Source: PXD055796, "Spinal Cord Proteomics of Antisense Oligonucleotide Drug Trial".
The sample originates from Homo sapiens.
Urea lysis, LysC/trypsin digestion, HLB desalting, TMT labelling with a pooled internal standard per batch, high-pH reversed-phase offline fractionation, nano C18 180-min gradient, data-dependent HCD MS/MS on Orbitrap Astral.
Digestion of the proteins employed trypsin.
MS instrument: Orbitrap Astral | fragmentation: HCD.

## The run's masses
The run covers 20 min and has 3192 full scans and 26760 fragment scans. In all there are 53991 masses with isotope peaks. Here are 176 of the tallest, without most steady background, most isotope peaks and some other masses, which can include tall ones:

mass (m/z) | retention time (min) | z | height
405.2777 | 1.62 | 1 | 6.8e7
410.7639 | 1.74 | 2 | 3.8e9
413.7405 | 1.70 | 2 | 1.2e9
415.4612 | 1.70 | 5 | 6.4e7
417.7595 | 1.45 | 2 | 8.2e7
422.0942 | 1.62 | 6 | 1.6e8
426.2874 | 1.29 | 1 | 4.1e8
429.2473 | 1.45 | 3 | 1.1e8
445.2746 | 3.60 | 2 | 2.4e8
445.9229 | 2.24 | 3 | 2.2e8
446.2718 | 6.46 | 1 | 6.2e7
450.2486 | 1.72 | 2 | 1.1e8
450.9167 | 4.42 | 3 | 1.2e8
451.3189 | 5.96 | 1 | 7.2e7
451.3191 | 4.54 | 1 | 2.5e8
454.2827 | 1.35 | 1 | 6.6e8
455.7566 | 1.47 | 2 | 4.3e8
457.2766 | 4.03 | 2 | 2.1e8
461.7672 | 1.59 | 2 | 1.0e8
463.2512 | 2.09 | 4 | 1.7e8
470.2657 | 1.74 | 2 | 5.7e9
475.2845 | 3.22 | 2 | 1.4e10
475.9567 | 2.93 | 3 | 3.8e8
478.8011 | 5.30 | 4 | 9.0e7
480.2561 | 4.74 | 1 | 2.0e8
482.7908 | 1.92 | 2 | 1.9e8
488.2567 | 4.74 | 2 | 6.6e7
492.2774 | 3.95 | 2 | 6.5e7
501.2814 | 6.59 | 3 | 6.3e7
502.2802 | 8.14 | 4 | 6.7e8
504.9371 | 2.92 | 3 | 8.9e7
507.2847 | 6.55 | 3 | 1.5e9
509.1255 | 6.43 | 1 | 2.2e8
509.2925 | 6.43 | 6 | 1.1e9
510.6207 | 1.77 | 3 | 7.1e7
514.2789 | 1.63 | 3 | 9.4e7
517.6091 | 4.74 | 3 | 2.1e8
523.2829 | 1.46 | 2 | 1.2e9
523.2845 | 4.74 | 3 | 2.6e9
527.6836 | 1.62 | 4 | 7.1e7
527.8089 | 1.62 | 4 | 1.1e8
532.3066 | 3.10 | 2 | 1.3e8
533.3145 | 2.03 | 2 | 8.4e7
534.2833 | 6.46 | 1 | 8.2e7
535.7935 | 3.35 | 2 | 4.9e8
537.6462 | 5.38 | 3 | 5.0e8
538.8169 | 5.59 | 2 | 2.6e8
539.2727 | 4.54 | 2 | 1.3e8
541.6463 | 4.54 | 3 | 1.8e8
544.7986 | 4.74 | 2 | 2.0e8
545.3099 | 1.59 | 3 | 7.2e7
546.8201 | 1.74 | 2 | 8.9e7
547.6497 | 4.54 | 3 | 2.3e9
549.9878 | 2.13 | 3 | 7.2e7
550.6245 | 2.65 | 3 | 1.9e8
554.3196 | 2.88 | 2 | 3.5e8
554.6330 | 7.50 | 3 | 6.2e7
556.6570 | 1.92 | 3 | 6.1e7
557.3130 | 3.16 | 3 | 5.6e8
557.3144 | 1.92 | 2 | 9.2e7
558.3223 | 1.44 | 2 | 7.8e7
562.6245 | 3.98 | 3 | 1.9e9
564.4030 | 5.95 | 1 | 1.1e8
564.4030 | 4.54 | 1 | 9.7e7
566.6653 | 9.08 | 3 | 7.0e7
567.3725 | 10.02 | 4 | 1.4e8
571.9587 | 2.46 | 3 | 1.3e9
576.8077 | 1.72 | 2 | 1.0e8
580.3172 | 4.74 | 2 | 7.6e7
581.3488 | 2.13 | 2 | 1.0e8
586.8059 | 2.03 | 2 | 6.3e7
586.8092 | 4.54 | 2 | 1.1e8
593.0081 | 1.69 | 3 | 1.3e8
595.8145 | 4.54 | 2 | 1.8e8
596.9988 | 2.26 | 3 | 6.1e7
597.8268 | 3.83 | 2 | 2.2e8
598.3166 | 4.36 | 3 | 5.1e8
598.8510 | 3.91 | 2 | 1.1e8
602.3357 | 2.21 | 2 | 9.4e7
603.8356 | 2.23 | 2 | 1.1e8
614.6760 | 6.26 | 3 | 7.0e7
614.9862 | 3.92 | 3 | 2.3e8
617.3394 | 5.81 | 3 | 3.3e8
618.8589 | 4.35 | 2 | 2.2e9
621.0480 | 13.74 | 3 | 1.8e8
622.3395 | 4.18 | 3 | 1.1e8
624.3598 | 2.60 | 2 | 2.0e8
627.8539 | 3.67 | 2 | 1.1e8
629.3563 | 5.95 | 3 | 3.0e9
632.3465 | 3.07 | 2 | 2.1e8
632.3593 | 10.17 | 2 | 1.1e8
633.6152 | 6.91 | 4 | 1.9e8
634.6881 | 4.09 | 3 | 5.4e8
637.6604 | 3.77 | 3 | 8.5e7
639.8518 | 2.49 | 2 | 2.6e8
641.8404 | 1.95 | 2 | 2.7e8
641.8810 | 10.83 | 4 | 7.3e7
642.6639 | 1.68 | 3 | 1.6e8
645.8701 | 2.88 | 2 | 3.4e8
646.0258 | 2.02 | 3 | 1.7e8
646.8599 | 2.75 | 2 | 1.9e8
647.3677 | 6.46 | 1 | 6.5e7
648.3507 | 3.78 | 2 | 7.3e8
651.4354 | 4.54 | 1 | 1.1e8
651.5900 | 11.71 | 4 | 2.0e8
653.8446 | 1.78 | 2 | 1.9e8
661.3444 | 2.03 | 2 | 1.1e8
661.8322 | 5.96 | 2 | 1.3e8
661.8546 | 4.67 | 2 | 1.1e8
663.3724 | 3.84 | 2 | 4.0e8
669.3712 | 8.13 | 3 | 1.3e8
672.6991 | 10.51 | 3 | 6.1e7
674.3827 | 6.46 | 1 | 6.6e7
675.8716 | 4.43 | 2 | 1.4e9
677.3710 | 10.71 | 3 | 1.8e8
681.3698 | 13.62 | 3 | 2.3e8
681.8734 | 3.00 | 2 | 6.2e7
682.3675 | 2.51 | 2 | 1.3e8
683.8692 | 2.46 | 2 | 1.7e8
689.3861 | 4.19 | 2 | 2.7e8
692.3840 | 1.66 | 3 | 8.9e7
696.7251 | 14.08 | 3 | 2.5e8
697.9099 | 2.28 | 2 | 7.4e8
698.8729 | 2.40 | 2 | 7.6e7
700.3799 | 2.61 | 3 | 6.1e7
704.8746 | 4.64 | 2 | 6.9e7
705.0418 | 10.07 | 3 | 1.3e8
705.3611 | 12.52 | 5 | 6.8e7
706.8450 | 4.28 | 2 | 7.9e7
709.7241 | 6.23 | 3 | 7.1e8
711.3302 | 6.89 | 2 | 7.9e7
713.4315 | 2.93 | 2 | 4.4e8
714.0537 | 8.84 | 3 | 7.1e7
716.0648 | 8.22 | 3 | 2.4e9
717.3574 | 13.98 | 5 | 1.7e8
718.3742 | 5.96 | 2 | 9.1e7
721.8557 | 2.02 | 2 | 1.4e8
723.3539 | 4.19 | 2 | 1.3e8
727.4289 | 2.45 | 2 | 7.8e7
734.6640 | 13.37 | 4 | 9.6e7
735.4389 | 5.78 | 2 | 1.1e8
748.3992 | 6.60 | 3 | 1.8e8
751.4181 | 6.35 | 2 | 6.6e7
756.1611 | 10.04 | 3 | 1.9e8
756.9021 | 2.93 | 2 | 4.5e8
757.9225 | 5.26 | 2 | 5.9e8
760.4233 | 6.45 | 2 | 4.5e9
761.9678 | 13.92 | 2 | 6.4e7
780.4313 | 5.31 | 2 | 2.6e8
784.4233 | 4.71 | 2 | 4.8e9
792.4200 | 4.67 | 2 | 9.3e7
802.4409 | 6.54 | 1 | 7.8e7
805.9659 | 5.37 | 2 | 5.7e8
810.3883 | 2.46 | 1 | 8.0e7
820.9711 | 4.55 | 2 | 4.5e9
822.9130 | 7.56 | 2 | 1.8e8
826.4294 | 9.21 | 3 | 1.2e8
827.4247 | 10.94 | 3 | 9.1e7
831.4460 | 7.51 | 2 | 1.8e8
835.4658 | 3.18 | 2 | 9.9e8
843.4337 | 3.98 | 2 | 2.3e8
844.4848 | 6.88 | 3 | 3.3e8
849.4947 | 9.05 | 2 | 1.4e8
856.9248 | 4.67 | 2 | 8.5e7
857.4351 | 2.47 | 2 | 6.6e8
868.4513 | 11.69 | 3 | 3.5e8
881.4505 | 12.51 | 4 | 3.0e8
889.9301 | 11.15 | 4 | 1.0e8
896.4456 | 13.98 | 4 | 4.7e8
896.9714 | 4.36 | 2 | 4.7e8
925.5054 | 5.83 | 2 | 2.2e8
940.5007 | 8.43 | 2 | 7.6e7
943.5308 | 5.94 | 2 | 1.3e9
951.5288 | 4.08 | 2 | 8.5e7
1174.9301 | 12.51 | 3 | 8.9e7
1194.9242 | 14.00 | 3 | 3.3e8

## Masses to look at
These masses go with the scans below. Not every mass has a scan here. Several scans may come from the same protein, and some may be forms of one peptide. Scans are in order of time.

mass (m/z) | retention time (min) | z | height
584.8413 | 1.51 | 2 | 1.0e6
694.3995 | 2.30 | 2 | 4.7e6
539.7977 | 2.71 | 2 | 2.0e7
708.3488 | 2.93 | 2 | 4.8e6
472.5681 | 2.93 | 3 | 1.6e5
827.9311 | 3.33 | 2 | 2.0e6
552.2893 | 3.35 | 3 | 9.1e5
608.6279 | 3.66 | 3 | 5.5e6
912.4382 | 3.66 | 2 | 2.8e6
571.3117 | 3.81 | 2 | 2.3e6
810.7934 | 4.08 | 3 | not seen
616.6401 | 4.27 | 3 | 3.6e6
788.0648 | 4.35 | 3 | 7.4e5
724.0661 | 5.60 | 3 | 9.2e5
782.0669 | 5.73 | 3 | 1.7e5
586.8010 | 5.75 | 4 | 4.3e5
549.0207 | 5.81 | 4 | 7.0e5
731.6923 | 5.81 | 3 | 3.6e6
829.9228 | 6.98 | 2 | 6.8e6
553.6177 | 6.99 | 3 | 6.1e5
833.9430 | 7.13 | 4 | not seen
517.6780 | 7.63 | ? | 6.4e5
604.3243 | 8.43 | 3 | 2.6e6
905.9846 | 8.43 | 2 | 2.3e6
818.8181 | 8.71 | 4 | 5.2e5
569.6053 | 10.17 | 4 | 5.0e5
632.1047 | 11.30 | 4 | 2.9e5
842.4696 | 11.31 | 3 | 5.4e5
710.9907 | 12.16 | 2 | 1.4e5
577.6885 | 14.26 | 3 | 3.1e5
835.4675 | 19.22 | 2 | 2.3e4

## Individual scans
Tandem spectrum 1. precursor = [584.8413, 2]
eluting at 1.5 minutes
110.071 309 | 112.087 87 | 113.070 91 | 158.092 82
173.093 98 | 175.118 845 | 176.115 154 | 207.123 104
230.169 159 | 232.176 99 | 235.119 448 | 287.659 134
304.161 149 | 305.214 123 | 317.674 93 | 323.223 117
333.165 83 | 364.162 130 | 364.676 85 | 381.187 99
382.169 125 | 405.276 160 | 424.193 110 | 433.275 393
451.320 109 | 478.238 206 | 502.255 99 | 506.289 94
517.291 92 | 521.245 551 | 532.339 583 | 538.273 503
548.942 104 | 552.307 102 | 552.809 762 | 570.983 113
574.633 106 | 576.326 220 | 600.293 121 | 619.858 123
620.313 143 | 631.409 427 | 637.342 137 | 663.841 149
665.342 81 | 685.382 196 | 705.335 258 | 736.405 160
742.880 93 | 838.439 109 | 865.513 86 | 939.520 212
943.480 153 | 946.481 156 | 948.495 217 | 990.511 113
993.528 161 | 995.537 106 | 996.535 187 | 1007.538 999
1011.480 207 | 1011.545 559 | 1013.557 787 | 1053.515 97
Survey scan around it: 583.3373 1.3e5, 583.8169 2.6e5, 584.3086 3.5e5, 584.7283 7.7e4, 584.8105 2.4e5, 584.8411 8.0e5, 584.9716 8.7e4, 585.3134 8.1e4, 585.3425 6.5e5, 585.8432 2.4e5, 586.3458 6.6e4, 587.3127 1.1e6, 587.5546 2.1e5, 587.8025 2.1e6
Fragment ions: y1 +R at 175.12, y2 +E at 304.16, y4 +PH at 538.27, y5 +V at 637.34, y6 +V at 736.41, b1 +[+304.2071]-Q at 433.28, b2 +V at 532.34, b3 +V at 631.41, b5 +PH at 865.51, y1-NH3 at 158.09, y3-NH3 at 424.19, y4-NH3 at 521.25, y5-NH3 at 620.31, a1 at 405.28, precursor-NH3 2+ at 576.33, internal PHE at 364.16, imm H at 110.07, imm R-NH3 at 112.09, cleaved tag at 305.21
Peptide: [+304.2071]-QVVPHER
Conf.: high

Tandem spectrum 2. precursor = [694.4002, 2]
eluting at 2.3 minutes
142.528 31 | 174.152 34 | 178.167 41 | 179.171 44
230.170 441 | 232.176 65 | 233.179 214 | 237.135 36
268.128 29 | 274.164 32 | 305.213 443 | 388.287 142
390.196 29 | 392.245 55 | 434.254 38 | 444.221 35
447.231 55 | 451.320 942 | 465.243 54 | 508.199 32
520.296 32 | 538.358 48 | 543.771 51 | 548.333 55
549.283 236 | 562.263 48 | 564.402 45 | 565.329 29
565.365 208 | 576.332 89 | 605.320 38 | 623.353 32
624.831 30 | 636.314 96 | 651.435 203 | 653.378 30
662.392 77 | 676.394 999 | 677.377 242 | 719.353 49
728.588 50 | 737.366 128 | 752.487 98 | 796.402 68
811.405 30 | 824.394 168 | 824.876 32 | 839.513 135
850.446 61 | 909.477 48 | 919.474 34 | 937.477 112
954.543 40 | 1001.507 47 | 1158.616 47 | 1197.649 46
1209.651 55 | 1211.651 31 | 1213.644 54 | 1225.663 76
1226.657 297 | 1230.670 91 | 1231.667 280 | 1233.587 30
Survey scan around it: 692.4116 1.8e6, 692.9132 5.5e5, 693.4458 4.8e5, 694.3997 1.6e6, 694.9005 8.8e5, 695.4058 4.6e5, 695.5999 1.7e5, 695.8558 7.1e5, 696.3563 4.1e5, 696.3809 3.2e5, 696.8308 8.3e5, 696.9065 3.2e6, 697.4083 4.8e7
Fragment ions: y1 +K[+304.2071] at 451.32, y2 +I at 564.40, y3 +S at 651.44, y4 +T at 752.49, y5 +S at 839.51, y6 +D at 954.54, b1 +[+304.2071]-E at 434.25, b2 +D at 549.28, b3 +S at 636.31, b4 +T at 737.37, b5 +S at 824.39, b6 +I at 937.48, b4-H2O at 719.35, b6-H2O at 919.47, a5 at 796.40, a6 at 909.48, cleaved tag at 305.21
Peptide: [+304.2071]-EDSTSIK[+304.2071]
Conf.: high

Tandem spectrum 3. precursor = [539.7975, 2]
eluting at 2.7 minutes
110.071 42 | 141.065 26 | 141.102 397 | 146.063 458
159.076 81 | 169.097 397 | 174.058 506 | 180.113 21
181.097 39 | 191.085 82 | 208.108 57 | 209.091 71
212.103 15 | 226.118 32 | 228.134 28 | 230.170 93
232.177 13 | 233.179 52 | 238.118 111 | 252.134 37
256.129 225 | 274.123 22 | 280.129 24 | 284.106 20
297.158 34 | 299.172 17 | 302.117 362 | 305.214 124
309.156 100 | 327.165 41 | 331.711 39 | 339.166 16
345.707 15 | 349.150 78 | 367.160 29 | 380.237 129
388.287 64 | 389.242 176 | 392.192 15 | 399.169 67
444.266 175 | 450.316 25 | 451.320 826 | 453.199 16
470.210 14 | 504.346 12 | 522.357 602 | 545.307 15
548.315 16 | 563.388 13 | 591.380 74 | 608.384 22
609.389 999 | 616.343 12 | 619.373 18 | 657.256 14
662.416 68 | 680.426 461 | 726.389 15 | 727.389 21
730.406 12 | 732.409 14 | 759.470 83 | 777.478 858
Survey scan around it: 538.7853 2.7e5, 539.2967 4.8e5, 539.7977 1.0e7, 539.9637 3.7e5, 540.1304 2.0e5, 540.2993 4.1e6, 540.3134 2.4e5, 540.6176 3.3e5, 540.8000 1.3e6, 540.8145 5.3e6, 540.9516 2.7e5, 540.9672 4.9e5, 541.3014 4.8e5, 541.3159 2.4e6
Fragment ions: y1 +K[+304.2071] at 451.32, y2 +A at 522.36, y3 +S at 609.39, y4 +A at 680.43, y5 +P at 777.48, y5 2+ at 389.24, b1 +[+42.0106]-M at 174.06, b2 +Q at 302.12, b3 +P at 399.17, b4 +A at 470.21, y2-H2O at 504.35, y3-H2O at 591.38, y4-H2O at 662.42, y4-H2O 2+ at 331.71, y5-H2O at 759.47, y5-H2O 2+ at 380.24, y6-H2O 2+ at 444.27, b2-H2O at 284.11, a1 at 146.06, a2 at 274.12, internal AS-H2O at 141.07, internal PA-CO at 141.10, internal AS at 159.08, internal PA at 169.10, internal QP at 226.12, internal PAS-H2O at 238.12, internal PAS at 256.13, internal QPA at 297.16, internal PASA at 327.17, cleaved tag at 305.21
Peptide: [+42.0106]-MQPASAK[+304.2071]
Conf.: high

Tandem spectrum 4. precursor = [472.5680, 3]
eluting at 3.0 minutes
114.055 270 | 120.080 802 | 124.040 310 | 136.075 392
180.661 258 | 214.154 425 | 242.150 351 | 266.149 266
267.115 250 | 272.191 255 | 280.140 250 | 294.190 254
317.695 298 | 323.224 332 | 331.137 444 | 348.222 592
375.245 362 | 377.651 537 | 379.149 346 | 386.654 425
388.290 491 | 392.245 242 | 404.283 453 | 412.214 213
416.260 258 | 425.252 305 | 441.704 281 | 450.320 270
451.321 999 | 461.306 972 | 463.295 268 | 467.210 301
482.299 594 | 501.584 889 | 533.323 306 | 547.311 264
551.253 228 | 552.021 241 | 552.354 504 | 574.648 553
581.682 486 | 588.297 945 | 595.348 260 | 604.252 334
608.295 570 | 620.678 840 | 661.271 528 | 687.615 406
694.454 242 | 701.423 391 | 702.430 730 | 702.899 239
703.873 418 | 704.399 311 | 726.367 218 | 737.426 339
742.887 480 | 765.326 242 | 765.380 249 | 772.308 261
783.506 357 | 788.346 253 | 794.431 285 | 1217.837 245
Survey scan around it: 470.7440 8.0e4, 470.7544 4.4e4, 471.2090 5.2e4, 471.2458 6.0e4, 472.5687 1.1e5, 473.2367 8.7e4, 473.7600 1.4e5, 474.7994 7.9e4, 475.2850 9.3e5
Fragment ions: b1 +[+304.2071]-V at 404.28, b2 +G at 461.31, b4 +FE at 737.43, b5 +G at 794.43, y4-H2O 2+ at 267.12, y5-H2O at 604.25, y6-H2O at 661.27, y6-H2O 2+ at 331.14, imm F at 120.08
Peptide: [+304.2071]-VGFEGATC[+57.0215]DR
Conf.: fairly high

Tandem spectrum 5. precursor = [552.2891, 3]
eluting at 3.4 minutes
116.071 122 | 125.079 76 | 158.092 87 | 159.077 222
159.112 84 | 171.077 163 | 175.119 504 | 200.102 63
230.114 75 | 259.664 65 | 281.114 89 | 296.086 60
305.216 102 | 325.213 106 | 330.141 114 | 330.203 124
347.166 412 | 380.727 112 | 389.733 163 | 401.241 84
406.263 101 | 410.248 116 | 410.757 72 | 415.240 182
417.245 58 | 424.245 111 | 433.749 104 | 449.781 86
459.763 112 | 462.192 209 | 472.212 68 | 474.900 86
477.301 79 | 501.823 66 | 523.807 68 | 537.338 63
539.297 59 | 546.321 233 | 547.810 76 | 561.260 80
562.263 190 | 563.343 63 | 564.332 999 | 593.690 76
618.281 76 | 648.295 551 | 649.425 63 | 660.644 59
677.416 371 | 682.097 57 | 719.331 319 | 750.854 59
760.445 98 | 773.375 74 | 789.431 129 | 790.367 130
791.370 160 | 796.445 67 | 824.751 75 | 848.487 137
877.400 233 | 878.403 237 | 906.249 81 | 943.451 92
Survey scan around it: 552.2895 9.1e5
Fragment ions: y1 +R at 175.12, y3 +GN[+0.9840] at 347.17, y4 +D at 462.19, y5 +V at 561.26, y6 +S at 648.30, y7 +A at 719.33, y8 +A at 790.37, y9 +S at 877.40, b1 +[+304.2071]-T at 406.26, b2 +A at 477.30, b3 +S at 564.33, b4 +L at 677.42, y1-NH3 at 158.09, y3-NH3 at 330.14, b3-H2O at 546.32, b5-H2O at 760.45, a4 at 649.43, internal AS at 159.08, internal SAA at 230.11, cleaved tag at 305.22, y9 isotope at 878.40
Peptide: [+304.2071]-TASLTSAASVDGN[+0.9840]R
Conf.: high

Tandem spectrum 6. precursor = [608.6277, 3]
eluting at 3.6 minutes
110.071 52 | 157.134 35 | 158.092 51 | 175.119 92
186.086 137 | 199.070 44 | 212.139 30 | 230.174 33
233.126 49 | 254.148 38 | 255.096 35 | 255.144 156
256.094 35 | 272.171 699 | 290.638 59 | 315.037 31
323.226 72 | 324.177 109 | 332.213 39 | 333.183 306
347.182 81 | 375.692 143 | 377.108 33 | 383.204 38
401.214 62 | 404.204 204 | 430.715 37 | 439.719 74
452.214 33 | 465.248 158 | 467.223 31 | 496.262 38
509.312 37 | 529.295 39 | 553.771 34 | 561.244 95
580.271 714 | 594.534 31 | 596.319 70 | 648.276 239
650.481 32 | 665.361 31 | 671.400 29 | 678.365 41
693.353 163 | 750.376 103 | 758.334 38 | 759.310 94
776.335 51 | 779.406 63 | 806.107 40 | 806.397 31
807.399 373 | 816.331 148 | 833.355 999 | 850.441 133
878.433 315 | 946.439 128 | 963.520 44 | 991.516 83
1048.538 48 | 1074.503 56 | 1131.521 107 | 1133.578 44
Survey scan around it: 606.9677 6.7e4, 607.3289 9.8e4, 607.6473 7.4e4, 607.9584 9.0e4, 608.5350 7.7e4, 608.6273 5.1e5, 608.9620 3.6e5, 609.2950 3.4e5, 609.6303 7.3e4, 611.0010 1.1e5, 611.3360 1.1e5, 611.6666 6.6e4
Fragment ions: y1 +R at 175.12, y2 +P at 272.17, y3 +E at 401.21, y4 +C[+57.0215] at 561.24, y5 +S at 648.28, y6 +Q at 776.34, y7 +G at 833.36, y8 +L at 946.44, y10 +GA at 1074.50, y11 +G at 1131.52, b1 +[+304.2071]-C[+57.0215] at 465.25, b2 +D at 580.27, b3 +I at 693.35, b4 +G at 750.38, b5 +G at 807.40, b6 +A at 878.43, b7 +L at 991.52, b8 +G at 1048.54, y1-NH3 at 158.09, y2-NH3 at 255.14, y3-H2O at 383.20, y6-NH3 at 759.31, y7-NH3 at 816.33, a3 at 665.36, a5 at 779.41, a6 at 850.44, a7 at 963.52, internal GQ at 186.09
Peptide: [+304.2071]-C[+57.0215]DIGGALGQSC[+57.0215]EPR
Conf.: high

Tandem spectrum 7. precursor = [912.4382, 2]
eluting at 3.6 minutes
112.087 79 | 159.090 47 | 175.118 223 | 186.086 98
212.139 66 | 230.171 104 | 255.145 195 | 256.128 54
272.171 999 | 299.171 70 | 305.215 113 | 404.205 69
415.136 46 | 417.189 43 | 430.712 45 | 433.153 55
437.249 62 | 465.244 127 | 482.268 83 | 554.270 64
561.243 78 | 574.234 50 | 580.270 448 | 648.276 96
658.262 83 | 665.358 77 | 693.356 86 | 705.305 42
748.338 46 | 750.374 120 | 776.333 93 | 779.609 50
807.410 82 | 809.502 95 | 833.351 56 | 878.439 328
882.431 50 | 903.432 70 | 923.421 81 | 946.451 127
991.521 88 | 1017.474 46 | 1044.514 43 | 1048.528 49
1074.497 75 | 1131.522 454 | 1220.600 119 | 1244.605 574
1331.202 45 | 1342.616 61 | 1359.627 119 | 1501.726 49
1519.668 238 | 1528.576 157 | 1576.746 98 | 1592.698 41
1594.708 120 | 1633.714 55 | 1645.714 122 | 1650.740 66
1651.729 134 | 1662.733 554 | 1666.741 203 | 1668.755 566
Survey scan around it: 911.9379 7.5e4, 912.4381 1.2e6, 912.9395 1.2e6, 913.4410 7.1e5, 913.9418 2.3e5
Same neutral mass as scan 6, in a different charge state and at about the same time. Recurring here: that scan's y2, y4, y5, y6, y7, y8, y10 and y11.
Fragment ions: y1 +R at 175.12, y2 +P at 272.17, y4 +C[+57.0215]E at 561.24, y5 +S at 648.28, y6 +Q at 776.33, y7 +G at 833.35, y8 +L at 946.45, y9 +A at 1017.47, y10 +G at 1074.50, y11 +G at 1131.52, y12 +I at 1244.61, y13 +D at 1359.63, b1 +[+304.2071]-C[+57.0215] at 465.24, b2 +D at 580.27, b3 +I at 693.36, b4 +G at 750.37, b6 +GA at 878.44, b7 +L at 991.52, b8 +G at 1048.53, y2-NH3 at 255.15, y13-NH3 at 1342.62, a1 at 437.25, a3 at 665.36, precursor-H2O 2+ at 903.43, internal GQ at 186.09, internal LGQ at 299.17, imm R-NH3 at 112.09, cleaved tag at 305.22
Peptide: [+304.2071]-C[+57.0215]DIGGALGQSC[+57.0215]EPR
Conf.: high

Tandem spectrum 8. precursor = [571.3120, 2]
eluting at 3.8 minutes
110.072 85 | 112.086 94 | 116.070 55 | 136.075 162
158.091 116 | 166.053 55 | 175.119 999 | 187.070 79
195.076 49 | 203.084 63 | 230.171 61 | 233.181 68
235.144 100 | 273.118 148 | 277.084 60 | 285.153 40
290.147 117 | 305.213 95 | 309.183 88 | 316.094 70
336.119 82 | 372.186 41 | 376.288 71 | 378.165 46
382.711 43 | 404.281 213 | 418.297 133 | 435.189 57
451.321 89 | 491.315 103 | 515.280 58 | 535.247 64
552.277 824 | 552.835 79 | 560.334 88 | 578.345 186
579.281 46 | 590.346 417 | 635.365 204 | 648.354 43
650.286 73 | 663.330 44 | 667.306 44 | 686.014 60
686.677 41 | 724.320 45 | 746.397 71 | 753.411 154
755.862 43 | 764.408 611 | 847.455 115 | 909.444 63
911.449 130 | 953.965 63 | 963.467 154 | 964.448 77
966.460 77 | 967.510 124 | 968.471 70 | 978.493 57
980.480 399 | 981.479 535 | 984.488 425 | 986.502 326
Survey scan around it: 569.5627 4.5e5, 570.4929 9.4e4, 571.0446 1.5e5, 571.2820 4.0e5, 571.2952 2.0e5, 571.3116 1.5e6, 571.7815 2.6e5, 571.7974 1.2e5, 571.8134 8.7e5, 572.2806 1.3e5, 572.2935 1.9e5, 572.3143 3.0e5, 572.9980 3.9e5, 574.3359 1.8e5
Fragment ions: y1 +R at 175.12, y2 +D at 290.15, y4 +YV at 552.28, y5 +D at 667.31, y6 +G at 724.32, b1 +[+304.2071]-L at 418.30, b3 +GD at 590.35, b4 +Y at 753.41, b6 +VD at 967.51, y1-NH3 at 158.09, y2-NH3 at 273.12, y3-NH3 at 372.19, y4-NH3 at 535.25, y5-NH3 at 650.29, internal GDY at 336.12, internal DYV at 378.17, internal GDYV at 435.19, imm R-NH3 at 112.09, imm Y at 136.08, cleaved tag at 305.21
Peptide: [+304.2071]-LGDYVDR
Conf.: high

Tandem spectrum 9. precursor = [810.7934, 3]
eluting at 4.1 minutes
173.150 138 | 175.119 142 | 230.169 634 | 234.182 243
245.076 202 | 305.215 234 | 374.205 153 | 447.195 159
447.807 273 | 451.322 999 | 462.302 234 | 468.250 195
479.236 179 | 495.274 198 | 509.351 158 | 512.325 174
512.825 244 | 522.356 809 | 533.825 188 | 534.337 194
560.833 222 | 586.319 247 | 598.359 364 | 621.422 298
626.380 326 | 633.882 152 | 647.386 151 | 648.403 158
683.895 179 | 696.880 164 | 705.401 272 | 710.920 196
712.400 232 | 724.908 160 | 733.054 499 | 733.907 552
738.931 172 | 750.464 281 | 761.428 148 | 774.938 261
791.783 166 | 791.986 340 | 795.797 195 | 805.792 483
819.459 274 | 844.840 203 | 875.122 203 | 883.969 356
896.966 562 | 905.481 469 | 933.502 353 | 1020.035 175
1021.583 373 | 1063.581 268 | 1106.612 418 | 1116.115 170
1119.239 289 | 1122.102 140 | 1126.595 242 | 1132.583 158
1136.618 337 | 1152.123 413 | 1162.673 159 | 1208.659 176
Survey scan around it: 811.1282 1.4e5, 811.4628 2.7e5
Fragment ions: y1 +K[+304.2071] at 451.32, y2 +A at 522.36, y3 +V at 621.42, y4 +E at 750.46, y7 +GVD at 1021.58, y8 +D at 1136.62, b1 +[+304.2071]-R[+0.9840] at 462.30, b2 2+ +K[+304.2071] at 447.81, b4 2+ +GD at 533.83, b5 2+ +E at 598.36, b7 2+ +VD at 705.40, b8 2+ +G at 733.91, b11 2+ +VDE at 905.48, b7-NH3 2+ at 696.88, b8-H2O 2+ at 724.91, b9-NH3 2+ at 774.94, b11-NH3 2+ at 896.97, cleaved tag at 305.22
Peptide: [+304.2071]-R[+0.9840]K[+304.2071]GDEVDGVDEVAK[+304.2071]
Conf.: fairly high

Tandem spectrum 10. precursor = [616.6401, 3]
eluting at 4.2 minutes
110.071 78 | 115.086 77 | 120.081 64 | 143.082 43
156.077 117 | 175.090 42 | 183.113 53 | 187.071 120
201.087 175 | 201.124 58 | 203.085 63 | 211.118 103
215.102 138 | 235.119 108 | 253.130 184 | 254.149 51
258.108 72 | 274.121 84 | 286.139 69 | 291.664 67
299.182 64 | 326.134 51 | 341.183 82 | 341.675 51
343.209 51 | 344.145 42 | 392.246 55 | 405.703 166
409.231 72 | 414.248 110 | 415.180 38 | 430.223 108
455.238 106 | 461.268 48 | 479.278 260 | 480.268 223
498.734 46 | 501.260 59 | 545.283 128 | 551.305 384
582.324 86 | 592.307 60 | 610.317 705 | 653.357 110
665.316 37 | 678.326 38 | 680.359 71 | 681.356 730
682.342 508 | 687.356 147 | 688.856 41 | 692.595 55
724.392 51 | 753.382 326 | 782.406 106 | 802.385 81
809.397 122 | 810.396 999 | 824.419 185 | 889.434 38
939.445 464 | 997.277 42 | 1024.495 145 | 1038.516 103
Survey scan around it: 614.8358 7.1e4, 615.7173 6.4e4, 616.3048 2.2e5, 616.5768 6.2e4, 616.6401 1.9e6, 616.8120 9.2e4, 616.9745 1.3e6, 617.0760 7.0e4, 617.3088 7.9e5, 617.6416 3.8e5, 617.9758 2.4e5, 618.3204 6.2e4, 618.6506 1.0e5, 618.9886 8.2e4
Fragment ions: none made
Peptide: unassigned

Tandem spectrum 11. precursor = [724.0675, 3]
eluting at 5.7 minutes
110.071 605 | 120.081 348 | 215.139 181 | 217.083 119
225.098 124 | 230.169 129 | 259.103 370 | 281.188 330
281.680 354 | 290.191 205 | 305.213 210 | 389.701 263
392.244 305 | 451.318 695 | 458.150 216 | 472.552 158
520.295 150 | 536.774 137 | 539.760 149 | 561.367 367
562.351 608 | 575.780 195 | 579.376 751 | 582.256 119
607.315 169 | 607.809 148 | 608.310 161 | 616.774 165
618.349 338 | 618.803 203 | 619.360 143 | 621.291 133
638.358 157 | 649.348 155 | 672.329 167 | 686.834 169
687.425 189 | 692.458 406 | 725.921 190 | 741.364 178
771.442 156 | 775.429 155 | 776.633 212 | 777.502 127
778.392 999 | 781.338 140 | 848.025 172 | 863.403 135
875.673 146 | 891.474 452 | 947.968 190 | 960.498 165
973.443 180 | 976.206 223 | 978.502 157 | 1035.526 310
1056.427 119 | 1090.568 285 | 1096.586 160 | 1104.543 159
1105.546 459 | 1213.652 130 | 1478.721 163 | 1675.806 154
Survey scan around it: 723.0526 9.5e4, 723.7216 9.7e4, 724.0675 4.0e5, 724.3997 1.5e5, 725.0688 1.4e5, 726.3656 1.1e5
Fragment ions: y1 +K[+304.2071] at 451.32, y2 +Q at 579.38, y2 2+ at 290.19, y3 +I at 692.46, b1 +[+304.2071]-S at 392.24, b3 +QE at 649.35, b4 +E at 778.39, b5 +L at 891.47, b6 +S at 978.50, b7 +G at 1035.53, b11 at 1478.72, y2-H2O at 561.37, y2-NH3 at 562.35, y2-NH3 2+ at 281.68, b6-H2O at 960.50, internal SGN at 259.10, cleaved tag at 305.21
Peptide: [+304.2071]-SQEELSGNSELIQK[+304.2071]
Conf.: high

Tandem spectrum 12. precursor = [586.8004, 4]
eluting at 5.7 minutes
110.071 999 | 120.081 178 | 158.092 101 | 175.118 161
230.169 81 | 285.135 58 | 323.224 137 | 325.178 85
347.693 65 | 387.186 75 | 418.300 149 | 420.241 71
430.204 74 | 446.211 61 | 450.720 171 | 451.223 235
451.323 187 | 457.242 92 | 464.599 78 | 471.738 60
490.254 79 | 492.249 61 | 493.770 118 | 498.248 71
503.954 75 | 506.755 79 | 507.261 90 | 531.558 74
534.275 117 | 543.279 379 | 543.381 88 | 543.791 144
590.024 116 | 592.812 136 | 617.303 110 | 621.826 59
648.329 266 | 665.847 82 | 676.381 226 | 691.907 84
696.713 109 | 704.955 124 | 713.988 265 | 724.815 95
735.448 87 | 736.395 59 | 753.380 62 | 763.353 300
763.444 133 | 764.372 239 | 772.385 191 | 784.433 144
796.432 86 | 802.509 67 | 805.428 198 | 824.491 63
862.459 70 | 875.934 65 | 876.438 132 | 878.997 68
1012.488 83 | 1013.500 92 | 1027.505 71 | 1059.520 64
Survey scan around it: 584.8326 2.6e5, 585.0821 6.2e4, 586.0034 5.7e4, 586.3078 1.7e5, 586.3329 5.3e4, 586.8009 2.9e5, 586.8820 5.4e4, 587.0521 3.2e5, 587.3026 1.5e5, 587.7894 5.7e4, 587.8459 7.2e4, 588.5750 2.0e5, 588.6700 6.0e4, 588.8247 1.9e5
Fragment ions: y1 +R at 175.12, y6 at 648.33, y7 +D at 763.35, y8 +L at 876.44, y9 +H at 1013.50, y12 2+ +AVF at 665.85, b1 +[+304.2071]-D at 420.24, b4 +TQD at 764.37, b5 2+ +H at 451.22, b7 2+ +LA at 543.28, b8 2+ +V at 592.81, b10 3+ +FH at 490.25, y1-NH3 at 158.09, y9-H2O 2+ at 498.25, b7-H2O 2+ at 534.28, internal FH at 285.14, internal EASV at 387.19, imm H at 110.07, imm F at 120.08
Peptide: [+304.2071]-DTQDHLAVFHLDSEASVR
Conf.: high

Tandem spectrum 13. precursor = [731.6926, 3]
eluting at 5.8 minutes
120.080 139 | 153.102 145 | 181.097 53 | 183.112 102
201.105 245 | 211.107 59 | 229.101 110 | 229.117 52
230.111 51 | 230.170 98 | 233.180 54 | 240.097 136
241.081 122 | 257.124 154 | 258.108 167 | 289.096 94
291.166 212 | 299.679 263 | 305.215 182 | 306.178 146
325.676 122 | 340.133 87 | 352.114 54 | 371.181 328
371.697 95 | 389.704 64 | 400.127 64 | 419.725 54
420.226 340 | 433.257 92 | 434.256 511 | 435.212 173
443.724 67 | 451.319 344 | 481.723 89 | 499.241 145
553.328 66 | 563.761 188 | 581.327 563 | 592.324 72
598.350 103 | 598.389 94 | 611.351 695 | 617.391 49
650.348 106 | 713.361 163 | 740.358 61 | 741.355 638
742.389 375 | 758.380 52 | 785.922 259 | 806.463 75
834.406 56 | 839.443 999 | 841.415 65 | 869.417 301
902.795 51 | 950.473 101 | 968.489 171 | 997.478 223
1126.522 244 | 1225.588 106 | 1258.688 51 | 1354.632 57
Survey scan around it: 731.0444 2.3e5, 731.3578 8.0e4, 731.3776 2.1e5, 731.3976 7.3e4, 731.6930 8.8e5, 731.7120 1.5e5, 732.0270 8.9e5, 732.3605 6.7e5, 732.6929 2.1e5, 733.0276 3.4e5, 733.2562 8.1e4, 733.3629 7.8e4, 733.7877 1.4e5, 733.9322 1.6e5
Fragment ions: y1 +K[+304.2071] at 451.32, y2 +C[+57.0215] at 611.35, y2 2+ at 306.18, y3 +M at 742.39, y3 2+ at 371.70, y4 +P at 839.44, y4 2+ at 420.23, y5 +E at 968.49, b1 +[+304.2071]-E at 434.26, b2 +F at 581.33, b3 +C[+57.0215] at 741.36, b4 +Q at 869.42, b5 +Q at 997.48, b6 +E at 1126.52, b7 +V at 1225.59, b8 +E at 1354.63, y5-H2O at 950.47, a2 at 553.33, a3 at 713.36, a4 at 841.42, internal PM-CO at 201.11, internal EV-H2O at 211.11, internal PM at 229.10, internal EV at 229.12, internal QE-H2O at 240.10, internal QQ at 257.12, internal QE at 258.11, internal C[+57.0215]Q at 289.10, imm F at 120.08, cleaved tag at 305.22
Peptide: [+304.2071]-EFC[+57.0215]QQEVEPMC[+57.0215]K[+304.2071]
Conf.: high

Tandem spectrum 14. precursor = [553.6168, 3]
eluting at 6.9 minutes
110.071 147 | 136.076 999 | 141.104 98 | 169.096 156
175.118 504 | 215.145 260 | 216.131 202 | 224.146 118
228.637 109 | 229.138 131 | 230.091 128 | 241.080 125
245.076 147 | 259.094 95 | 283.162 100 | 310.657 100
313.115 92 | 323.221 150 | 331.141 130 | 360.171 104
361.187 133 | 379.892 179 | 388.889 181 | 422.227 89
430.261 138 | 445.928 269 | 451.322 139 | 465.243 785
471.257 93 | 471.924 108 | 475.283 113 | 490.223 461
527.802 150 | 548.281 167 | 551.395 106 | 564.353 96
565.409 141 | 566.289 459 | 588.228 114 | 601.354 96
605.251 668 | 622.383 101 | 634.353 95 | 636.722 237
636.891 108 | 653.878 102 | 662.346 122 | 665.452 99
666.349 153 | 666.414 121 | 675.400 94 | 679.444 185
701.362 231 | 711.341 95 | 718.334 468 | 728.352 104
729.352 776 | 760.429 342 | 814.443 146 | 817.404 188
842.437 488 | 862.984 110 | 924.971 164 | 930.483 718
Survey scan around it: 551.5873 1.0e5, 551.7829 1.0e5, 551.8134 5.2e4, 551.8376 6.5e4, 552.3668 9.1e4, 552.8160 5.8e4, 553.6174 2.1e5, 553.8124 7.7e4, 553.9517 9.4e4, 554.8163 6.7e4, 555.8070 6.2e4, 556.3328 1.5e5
Fragment ions: y1 +R at 175.12, y4 +EAD at 490.22, y5 +D at 605.25, y6 +L at 718.33, y7 +V at 817.40, y8 +L at 930.48, b1 +[+304.2071]-C[+57.0215] at 465.24, b2 +T at 566.29, b3 +Y at 729.35, b4 +L at 842.44, y5-NH3 at 588.23, b2-H2O at 548.28, b3-H2O at 711.34, a3 at 701.36, a4 at 814.44, internal DE at 245.08, imm Y at 136.08
Peptide: [+304.2071]-C[+57.0215]TYLVLDEADR
Conf.: high

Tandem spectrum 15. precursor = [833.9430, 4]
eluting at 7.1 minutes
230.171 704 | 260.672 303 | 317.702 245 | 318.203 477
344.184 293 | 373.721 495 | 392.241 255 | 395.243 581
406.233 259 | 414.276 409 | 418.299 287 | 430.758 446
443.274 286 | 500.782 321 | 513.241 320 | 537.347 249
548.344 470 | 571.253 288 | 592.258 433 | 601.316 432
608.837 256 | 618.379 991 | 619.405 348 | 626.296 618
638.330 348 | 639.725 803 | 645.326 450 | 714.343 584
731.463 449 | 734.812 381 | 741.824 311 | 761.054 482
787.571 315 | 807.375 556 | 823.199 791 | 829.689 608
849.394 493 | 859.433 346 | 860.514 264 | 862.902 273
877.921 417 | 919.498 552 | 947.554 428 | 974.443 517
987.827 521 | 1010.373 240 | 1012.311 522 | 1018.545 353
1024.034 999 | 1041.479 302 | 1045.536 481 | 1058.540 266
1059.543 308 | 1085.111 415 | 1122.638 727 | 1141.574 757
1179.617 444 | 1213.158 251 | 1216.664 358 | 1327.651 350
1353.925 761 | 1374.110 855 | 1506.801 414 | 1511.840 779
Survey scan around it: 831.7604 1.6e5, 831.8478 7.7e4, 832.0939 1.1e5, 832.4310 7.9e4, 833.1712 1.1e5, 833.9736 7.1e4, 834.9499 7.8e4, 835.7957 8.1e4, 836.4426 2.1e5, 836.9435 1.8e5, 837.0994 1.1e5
Fragment ions: y3 2+ +PSK[+304.2071] at 318.20, y5 2+ +AT[-18.0106] at 395.24, y6 2+ +A at 430.76, y7 +S at 947.55, y18 2+ at 1179.62, b1 +[+304.2071]-L at 418.30, b3 +EA at 618.38, b4 +I at 731.46, b5 +E at 860.51, b11 2+ at 919.50, y2-H2O 2+ at 260.67, y8-H2O 2+ at 500.78, b13-H2O 2+ at 1018.55, precursor-NH3 4+ at 829.69, internal SVK[+304.2071] at 619.41
Peptide: [+304.2071]-LEAIEDDSVK[+304.2071]ETDSSSASAAT[-18.0106]PSK[+304.2071]
Conf.: very low
Runners-up: [+304.2071]-LEAIEDDSVK[+304.2071]ETDSSSAS[-18.0106]AATPSK[+304.2071] - very low; [+304.2071]-LEAIEDDSVK[+304.2071]ETDSSSASAATPS[-18.0106]K[+304.2071] - very low

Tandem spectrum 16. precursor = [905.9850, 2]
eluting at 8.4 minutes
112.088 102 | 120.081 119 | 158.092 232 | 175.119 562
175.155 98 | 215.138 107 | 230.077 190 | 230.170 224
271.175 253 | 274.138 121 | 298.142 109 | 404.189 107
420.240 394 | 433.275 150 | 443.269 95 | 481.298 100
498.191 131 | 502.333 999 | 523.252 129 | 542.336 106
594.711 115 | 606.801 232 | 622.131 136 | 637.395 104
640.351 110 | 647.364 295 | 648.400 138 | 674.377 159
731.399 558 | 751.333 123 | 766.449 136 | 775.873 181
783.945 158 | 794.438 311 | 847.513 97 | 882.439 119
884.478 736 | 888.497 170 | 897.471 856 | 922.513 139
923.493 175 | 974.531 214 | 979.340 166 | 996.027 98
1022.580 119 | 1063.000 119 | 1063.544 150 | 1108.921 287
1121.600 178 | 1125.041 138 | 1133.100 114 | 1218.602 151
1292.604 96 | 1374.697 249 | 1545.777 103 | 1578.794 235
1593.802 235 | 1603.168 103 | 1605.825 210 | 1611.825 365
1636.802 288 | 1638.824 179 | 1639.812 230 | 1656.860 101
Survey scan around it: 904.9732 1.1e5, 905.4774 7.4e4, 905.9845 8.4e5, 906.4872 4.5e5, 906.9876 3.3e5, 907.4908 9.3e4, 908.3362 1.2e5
Fragment ions: y1 +R at 175.12, y4 +ITL at 502.33, y6 +GD at 674.38, y7 +G at 731.40, b1 +[+304.2071]-D at 420.24, y1-NH3 at 158.09, y2-NH3 at 271.18, y12-NH3 at 1374.70, b6-NH3 at 1063.54, b9-NH3 at 1292.60, precursor-NH3 2+ at 897.47, internal GGD at 230.08, imm F at 120.08
Peptide: [+304.2071]-DLN[+0.9840]FERGGDITLR
Conf.: fairly high

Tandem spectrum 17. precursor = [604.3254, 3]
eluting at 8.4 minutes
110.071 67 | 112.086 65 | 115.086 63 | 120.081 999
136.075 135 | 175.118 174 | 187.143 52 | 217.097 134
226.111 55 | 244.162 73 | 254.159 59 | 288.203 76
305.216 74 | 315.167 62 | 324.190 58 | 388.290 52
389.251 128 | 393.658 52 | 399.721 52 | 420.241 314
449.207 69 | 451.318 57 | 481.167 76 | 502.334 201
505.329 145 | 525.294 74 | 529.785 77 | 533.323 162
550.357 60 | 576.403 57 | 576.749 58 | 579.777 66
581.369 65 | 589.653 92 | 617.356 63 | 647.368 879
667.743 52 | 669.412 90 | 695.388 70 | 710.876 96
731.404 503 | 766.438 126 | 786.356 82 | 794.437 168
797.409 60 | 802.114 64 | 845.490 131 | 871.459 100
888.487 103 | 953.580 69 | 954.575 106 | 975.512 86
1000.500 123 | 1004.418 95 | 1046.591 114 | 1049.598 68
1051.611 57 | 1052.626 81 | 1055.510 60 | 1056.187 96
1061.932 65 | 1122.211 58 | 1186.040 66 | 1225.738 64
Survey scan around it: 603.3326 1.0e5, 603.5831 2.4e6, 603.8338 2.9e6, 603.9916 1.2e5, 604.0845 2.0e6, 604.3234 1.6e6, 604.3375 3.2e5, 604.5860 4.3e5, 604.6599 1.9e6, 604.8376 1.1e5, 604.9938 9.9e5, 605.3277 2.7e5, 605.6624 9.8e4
Fragment ions: y1 +R at 175.12, y2 +L at 288.20, y3 +T at 389.25, y4 +I at 502.33, y5 +D at 617.36, y7 +GG at 731.40, b1 +[+304.2071]-D at 420.24, b2 +L at 533.32, b3 +N at 647.37, b4 +F at 794.44, a2 at 505.33, a4 at 766.44, imm R-NH3 at 112.09, imm F at 120.08, cleaved tag at 305.22
Peptide: [+304.2071]-DLNFERGGDITLR at M+1
Conf.: fairly high

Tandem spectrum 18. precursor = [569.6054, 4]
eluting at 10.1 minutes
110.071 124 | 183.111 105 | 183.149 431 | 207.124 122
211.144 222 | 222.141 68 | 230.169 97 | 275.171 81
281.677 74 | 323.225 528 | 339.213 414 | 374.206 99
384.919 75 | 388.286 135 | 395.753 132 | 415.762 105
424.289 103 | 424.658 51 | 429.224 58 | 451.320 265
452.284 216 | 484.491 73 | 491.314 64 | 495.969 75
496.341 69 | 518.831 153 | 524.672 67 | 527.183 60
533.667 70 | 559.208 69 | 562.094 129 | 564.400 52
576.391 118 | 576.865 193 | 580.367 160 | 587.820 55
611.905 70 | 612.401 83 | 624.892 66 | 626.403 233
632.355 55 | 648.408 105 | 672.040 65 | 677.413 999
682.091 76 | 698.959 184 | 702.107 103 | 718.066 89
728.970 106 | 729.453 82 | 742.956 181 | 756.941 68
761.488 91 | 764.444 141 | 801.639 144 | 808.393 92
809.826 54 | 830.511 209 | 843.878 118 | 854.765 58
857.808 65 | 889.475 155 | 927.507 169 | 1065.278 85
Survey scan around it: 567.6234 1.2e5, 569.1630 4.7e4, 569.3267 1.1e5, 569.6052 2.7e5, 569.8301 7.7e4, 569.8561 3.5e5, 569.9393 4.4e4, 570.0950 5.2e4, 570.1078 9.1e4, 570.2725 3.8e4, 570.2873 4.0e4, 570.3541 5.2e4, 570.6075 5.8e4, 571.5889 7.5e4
Fragment ions: y1 +K[+304.2071] at 451.32, y2 +E at 580.37, y3 +P at 677.41, y3 2+ at 339.21, y4 2+ +L at 395.75, b1 +[+304.2071]-F at 452.28, b8 2+ at 742.96, y2-H2O 2+ at 281.68, a1 at 424.29
Peptide: [+304.2071]-FVGK[+304.2071]TLETLPEK[+304.2071] at M+1
Conf.: low

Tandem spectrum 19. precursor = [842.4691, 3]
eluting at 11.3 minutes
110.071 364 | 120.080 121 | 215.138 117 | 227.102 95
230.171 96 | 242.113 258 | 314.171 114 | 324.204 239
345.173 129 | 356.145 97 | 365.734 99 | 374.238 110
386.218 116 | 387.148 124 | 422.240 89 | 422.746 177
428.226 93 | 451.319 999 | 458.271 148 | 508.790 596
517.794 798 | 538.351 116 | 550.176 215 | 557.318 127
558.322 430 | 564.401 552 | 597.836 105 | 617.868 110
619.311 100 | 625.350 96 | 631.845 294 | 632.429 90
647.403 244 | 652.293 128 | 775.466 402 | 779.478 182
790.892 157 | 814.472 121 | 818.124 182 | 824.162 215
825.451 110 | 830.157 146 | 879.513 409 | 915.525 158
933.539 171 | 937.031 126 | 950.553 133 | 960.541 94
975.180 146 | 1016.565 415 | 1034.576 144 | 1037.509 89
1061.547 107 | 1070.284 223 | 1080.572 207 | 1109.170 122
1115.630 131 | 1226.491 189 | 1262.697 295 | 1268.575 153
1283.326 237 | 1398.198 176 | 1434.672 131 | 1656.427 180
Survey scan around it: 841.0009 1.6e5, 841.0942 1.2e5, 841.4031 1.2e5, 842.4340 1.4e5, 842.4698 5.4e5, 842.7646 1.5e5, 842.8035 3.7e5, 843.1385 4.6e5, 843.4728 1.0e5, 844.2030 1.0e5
Fragment ions: y1 +K[+304.2071] at 451.32, y2 +I at 564.40, y5 +DEA at 879.51, y6 +A at 950.55, b3 +[+304.2071]-QTL at 647.40, b4 +Q at 775.47, b6 +SA at 933.54, b7 +T at 1034.58, b9 +VE at 1262.70, y4-NH3 2+ at 374.24, b6-H2O at 915.53, b7-H2O at 1016.57, b8-H2O at 1115.63, internal EAI at 314.17
Peptide: [+304.2071]-QTLQSATVEAIEADEAIK[+304.2071]
Conf.: high

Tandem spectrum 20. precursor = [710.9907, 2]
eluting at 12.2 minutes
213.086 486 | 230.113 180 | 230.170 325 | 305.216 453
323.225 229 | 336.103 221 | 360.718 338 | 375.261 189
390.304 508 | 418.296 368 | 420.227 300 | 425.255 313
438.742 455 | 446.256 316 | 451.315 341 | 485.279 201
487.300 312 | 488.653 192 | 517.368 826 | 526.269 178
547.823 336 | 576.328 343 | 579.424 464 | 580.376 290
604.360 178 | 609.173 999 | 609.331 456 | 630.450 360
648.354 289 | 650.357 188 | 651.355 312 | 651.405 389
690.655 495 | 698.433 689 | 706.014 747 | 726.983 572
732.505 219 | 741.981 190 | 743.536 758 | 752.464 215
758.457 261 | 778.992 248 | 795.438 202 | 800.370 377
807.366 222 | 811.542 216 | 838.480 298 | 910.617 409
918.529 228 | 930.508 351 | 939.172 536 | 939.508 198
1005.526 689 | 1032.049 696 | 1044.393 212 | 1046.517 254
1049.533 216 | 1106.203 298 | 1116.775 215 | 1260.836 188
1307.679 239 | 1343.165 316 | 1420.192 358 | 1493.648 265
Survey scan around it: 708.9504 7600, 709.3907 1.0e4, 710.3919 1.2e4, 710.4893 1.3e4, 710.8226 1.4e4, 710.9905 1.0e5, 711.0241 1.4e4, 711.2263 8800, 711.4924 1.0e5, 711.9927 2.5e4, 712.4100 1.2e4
Fragment ions: y1 +K[+304.2071] at 451.32, b1 +[+304.2071]-L at 418.30, b2 +V at 517.37, b3 +L at 630.45, b4 +I at 743.54, a1 at 390.30, cleaved tag at 305.22
Peptide: [+304.2071]-LVLILNK[+304.2071]
Conf.: very low
Runners-up: [+304.2071]-LVILLNK[+304.2071] - very low

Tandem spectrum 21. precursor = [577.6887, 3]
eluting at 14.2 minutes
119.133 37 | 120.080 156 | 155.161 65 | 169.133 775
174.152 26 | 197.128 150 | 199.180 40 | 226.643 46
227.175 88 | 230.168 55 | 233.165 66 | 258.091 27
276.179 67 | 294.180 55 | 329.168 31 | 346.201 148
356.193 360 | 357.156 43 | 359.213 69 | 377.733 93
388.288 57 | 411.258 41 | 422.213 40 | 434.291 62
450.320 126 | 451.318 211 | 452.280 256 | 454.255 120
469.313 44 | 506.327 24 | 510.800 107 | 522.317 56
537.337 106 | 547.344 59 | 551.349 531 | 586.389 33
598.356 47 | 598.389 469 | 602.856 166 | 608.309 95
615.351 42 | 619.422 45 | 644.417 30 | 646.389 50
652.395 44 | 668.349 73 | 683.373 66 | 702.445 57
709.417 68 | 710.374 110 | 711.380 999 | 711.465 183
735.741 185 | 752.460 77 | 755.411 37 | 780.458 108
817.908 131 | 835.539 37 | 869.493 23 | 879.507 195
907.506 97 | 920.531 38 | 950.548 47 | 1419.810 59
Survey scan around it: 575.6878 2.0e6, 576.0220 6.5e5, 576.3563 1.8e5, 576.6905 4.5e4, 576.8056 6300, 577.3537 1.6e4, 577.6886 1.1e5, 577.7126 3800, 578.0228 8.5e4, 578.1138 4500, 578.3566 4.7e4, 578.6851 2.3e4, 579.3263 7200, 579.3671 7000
Fragment ions: y1 +K[+304.2071] at 451.32, y2 +F at 598.39, y3 +L at 711.47, b1 +[+304.2071]-F at 452.28, b2 +V at 551.35, b3 +C[+57.0215] at 711.38, b5 +PV at 907.51, y1-NH3 at 434.29, a5 at 879.51, internal VC[+57.0215]P at 357.16, imm F at 120.08
Peptide: [+304.2071]-FVC[+57.0215]PVILFK[+304.2071]
Conf.: high

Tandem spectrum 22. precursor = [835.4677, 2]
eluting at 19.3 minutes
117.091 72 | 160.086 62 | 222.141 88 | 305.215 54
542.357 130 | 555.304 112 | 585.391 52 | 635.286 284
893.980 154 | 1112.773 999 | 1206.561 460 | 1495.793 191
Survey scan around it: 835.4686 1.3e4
Fragment ions: none made
Peptide: no peptide assigned

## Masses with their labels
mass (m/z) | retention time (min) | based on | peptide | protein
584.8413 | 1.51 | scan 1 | [+304.2071]-QVVPHER | LAMA5
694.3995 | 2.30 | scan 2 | [+304.2071]-EDSTSIK[+304.2071] | OXR1
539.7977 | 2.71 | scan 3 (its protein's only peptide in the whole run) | [+42.0106]-MQPASAK[+304.2071] | PTGES3 (rests on one peptide)
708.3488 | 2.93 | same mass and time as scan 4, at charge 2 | [+304.2071]-VGFEGATC[+57.0215]DR | LAMA5
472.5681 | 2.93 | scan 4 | [+304.2071]-VGFEGATC[+57.0215]DR | LAMA5
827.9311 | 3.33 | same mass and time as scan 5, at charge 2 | [+304.2071]-TASLTSAASVDGN[+0.9840]R | NDRG2
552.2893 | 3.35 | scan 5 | [+304.2071]-TASLTSAASVDGN[+0.9840]R | NDRG2
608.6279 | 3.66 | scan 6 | [+304.2071]-C[+57.0215]DIGGALGQSC[+57.0215]EPR | LAMA5
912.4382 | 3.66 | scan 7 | [+304.2071]-C[+57.0215]DIGGALGQSC[+57.0215]EPR | LAMA5
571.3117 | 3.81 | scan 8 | [+304.2071]-LGDYVDR | PPP3CA (or a close relative)
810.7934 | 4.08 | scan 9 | [+304.2071]-R[+0.9840]K[+304.2071]GDEVDGVDEVAK[+304.2071] | PARP1
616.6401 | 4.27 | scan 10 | unassigned | -
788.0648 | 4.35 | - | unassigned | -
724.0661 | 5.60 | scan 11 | [+304.2071]-SQEELSGNSELIQK[+304.2071] | NDRG2
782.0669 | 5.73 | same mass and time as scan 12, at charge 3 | [+304.2071]-DTQDHLAVFHLDSEASVR | LAMA5
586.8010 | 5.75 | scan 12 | [+304.2071]-DTQDHLAVFHLDSEASVR | LAMA5
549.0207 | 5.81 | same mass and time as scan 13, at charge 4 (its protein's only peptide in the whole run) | [+304.2071]-EFC[+57.0215]QQEVEPMC[+57.0215]K[+304.2071] | OTUB1 (rests on one peptide)
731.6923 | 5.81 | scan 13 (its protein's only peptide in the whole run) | [+304.2071]-EFC[+57.0215]QQEVEPMC[+57.0215]K[+304.2071] | OTUB1 (rests on one peptide)
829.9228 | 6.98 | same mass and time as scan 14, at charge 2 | [+304.2071]-C[+57.0215]TYLVLDEADR | DDX17
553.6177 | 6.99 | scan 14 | [+304.2071]-C[+57.0215]TYLVLDEADR | DDX17
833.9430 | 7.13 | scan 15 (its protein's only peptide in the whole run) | [+304.2071]-LEAIEDDSVK[+304.2071]ETDSSSASAAT[-18.0106]PSK[+304.2071] (only a guess) | USP14, if the peptide is right (rests on one peptide)
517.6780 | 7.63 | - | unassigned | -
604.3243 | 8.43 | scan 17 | [+304.2071]-DLNFERGGDITLR at M+1 | NDRG2
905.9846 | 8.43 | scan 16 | [+304.2071]-DLN[+0.9840]FERGGDITLR | NDRG2
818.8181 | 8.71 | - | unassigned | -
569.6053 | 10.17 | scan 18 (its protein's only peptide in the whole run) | [+304.2071]-FVGK[+304.2071]TLETLPEK[+304.2071] at M+1 (uncertain) | HMBS, if the peptide is right (rests on one peptide)
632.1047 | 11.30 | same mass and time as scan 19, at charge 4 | [+304.2071]-QTLQSATVEAIEADEAIK[+304.2071] | PPP3CA
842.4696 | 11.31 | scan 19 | [+304.2071]-QTLQSATVEAIEADEAIK[+304.2071] | PPP3CA
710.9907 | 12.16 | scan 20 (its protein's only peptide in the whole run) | [+304.2071]-LVLILNK[+304.2071] (only a guess) | HMCN1 (or a close relative), if the peptide is right (rests on one peptide)
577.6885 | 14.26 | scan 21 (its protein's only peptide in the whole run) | [+304.2071]-FVC[+57.0215]PVILFK[+304.2071] | MTMR14 (rests on one peptide)
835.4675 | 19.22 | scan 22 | unassigned | -

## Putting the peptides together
- Scans 1, 4, 6, 7 and 12: 4 peptides of Laminin subunit alpha-5 (LAMA5, O15230). These scans cover residues 564-573, 831-844, 1157-1174 and 1661-1667 of its 3695 residues.
- Scans 5, 11, 16 and 17: 3 peptides of Protein NDRG2 (NDRG2, Q9UN36). These scans cover residues 203-216, 242-254 and 330-343 of its 371 residues.
- Scans 8 and 19: 2 peptides of Protein phosphatase 3 catalytic subunit alpha (PPP3CA, Q08209). These scans cover residues 116-122 and 442-459 of its 521 residues. 1 of the peptides could also come from a close relative.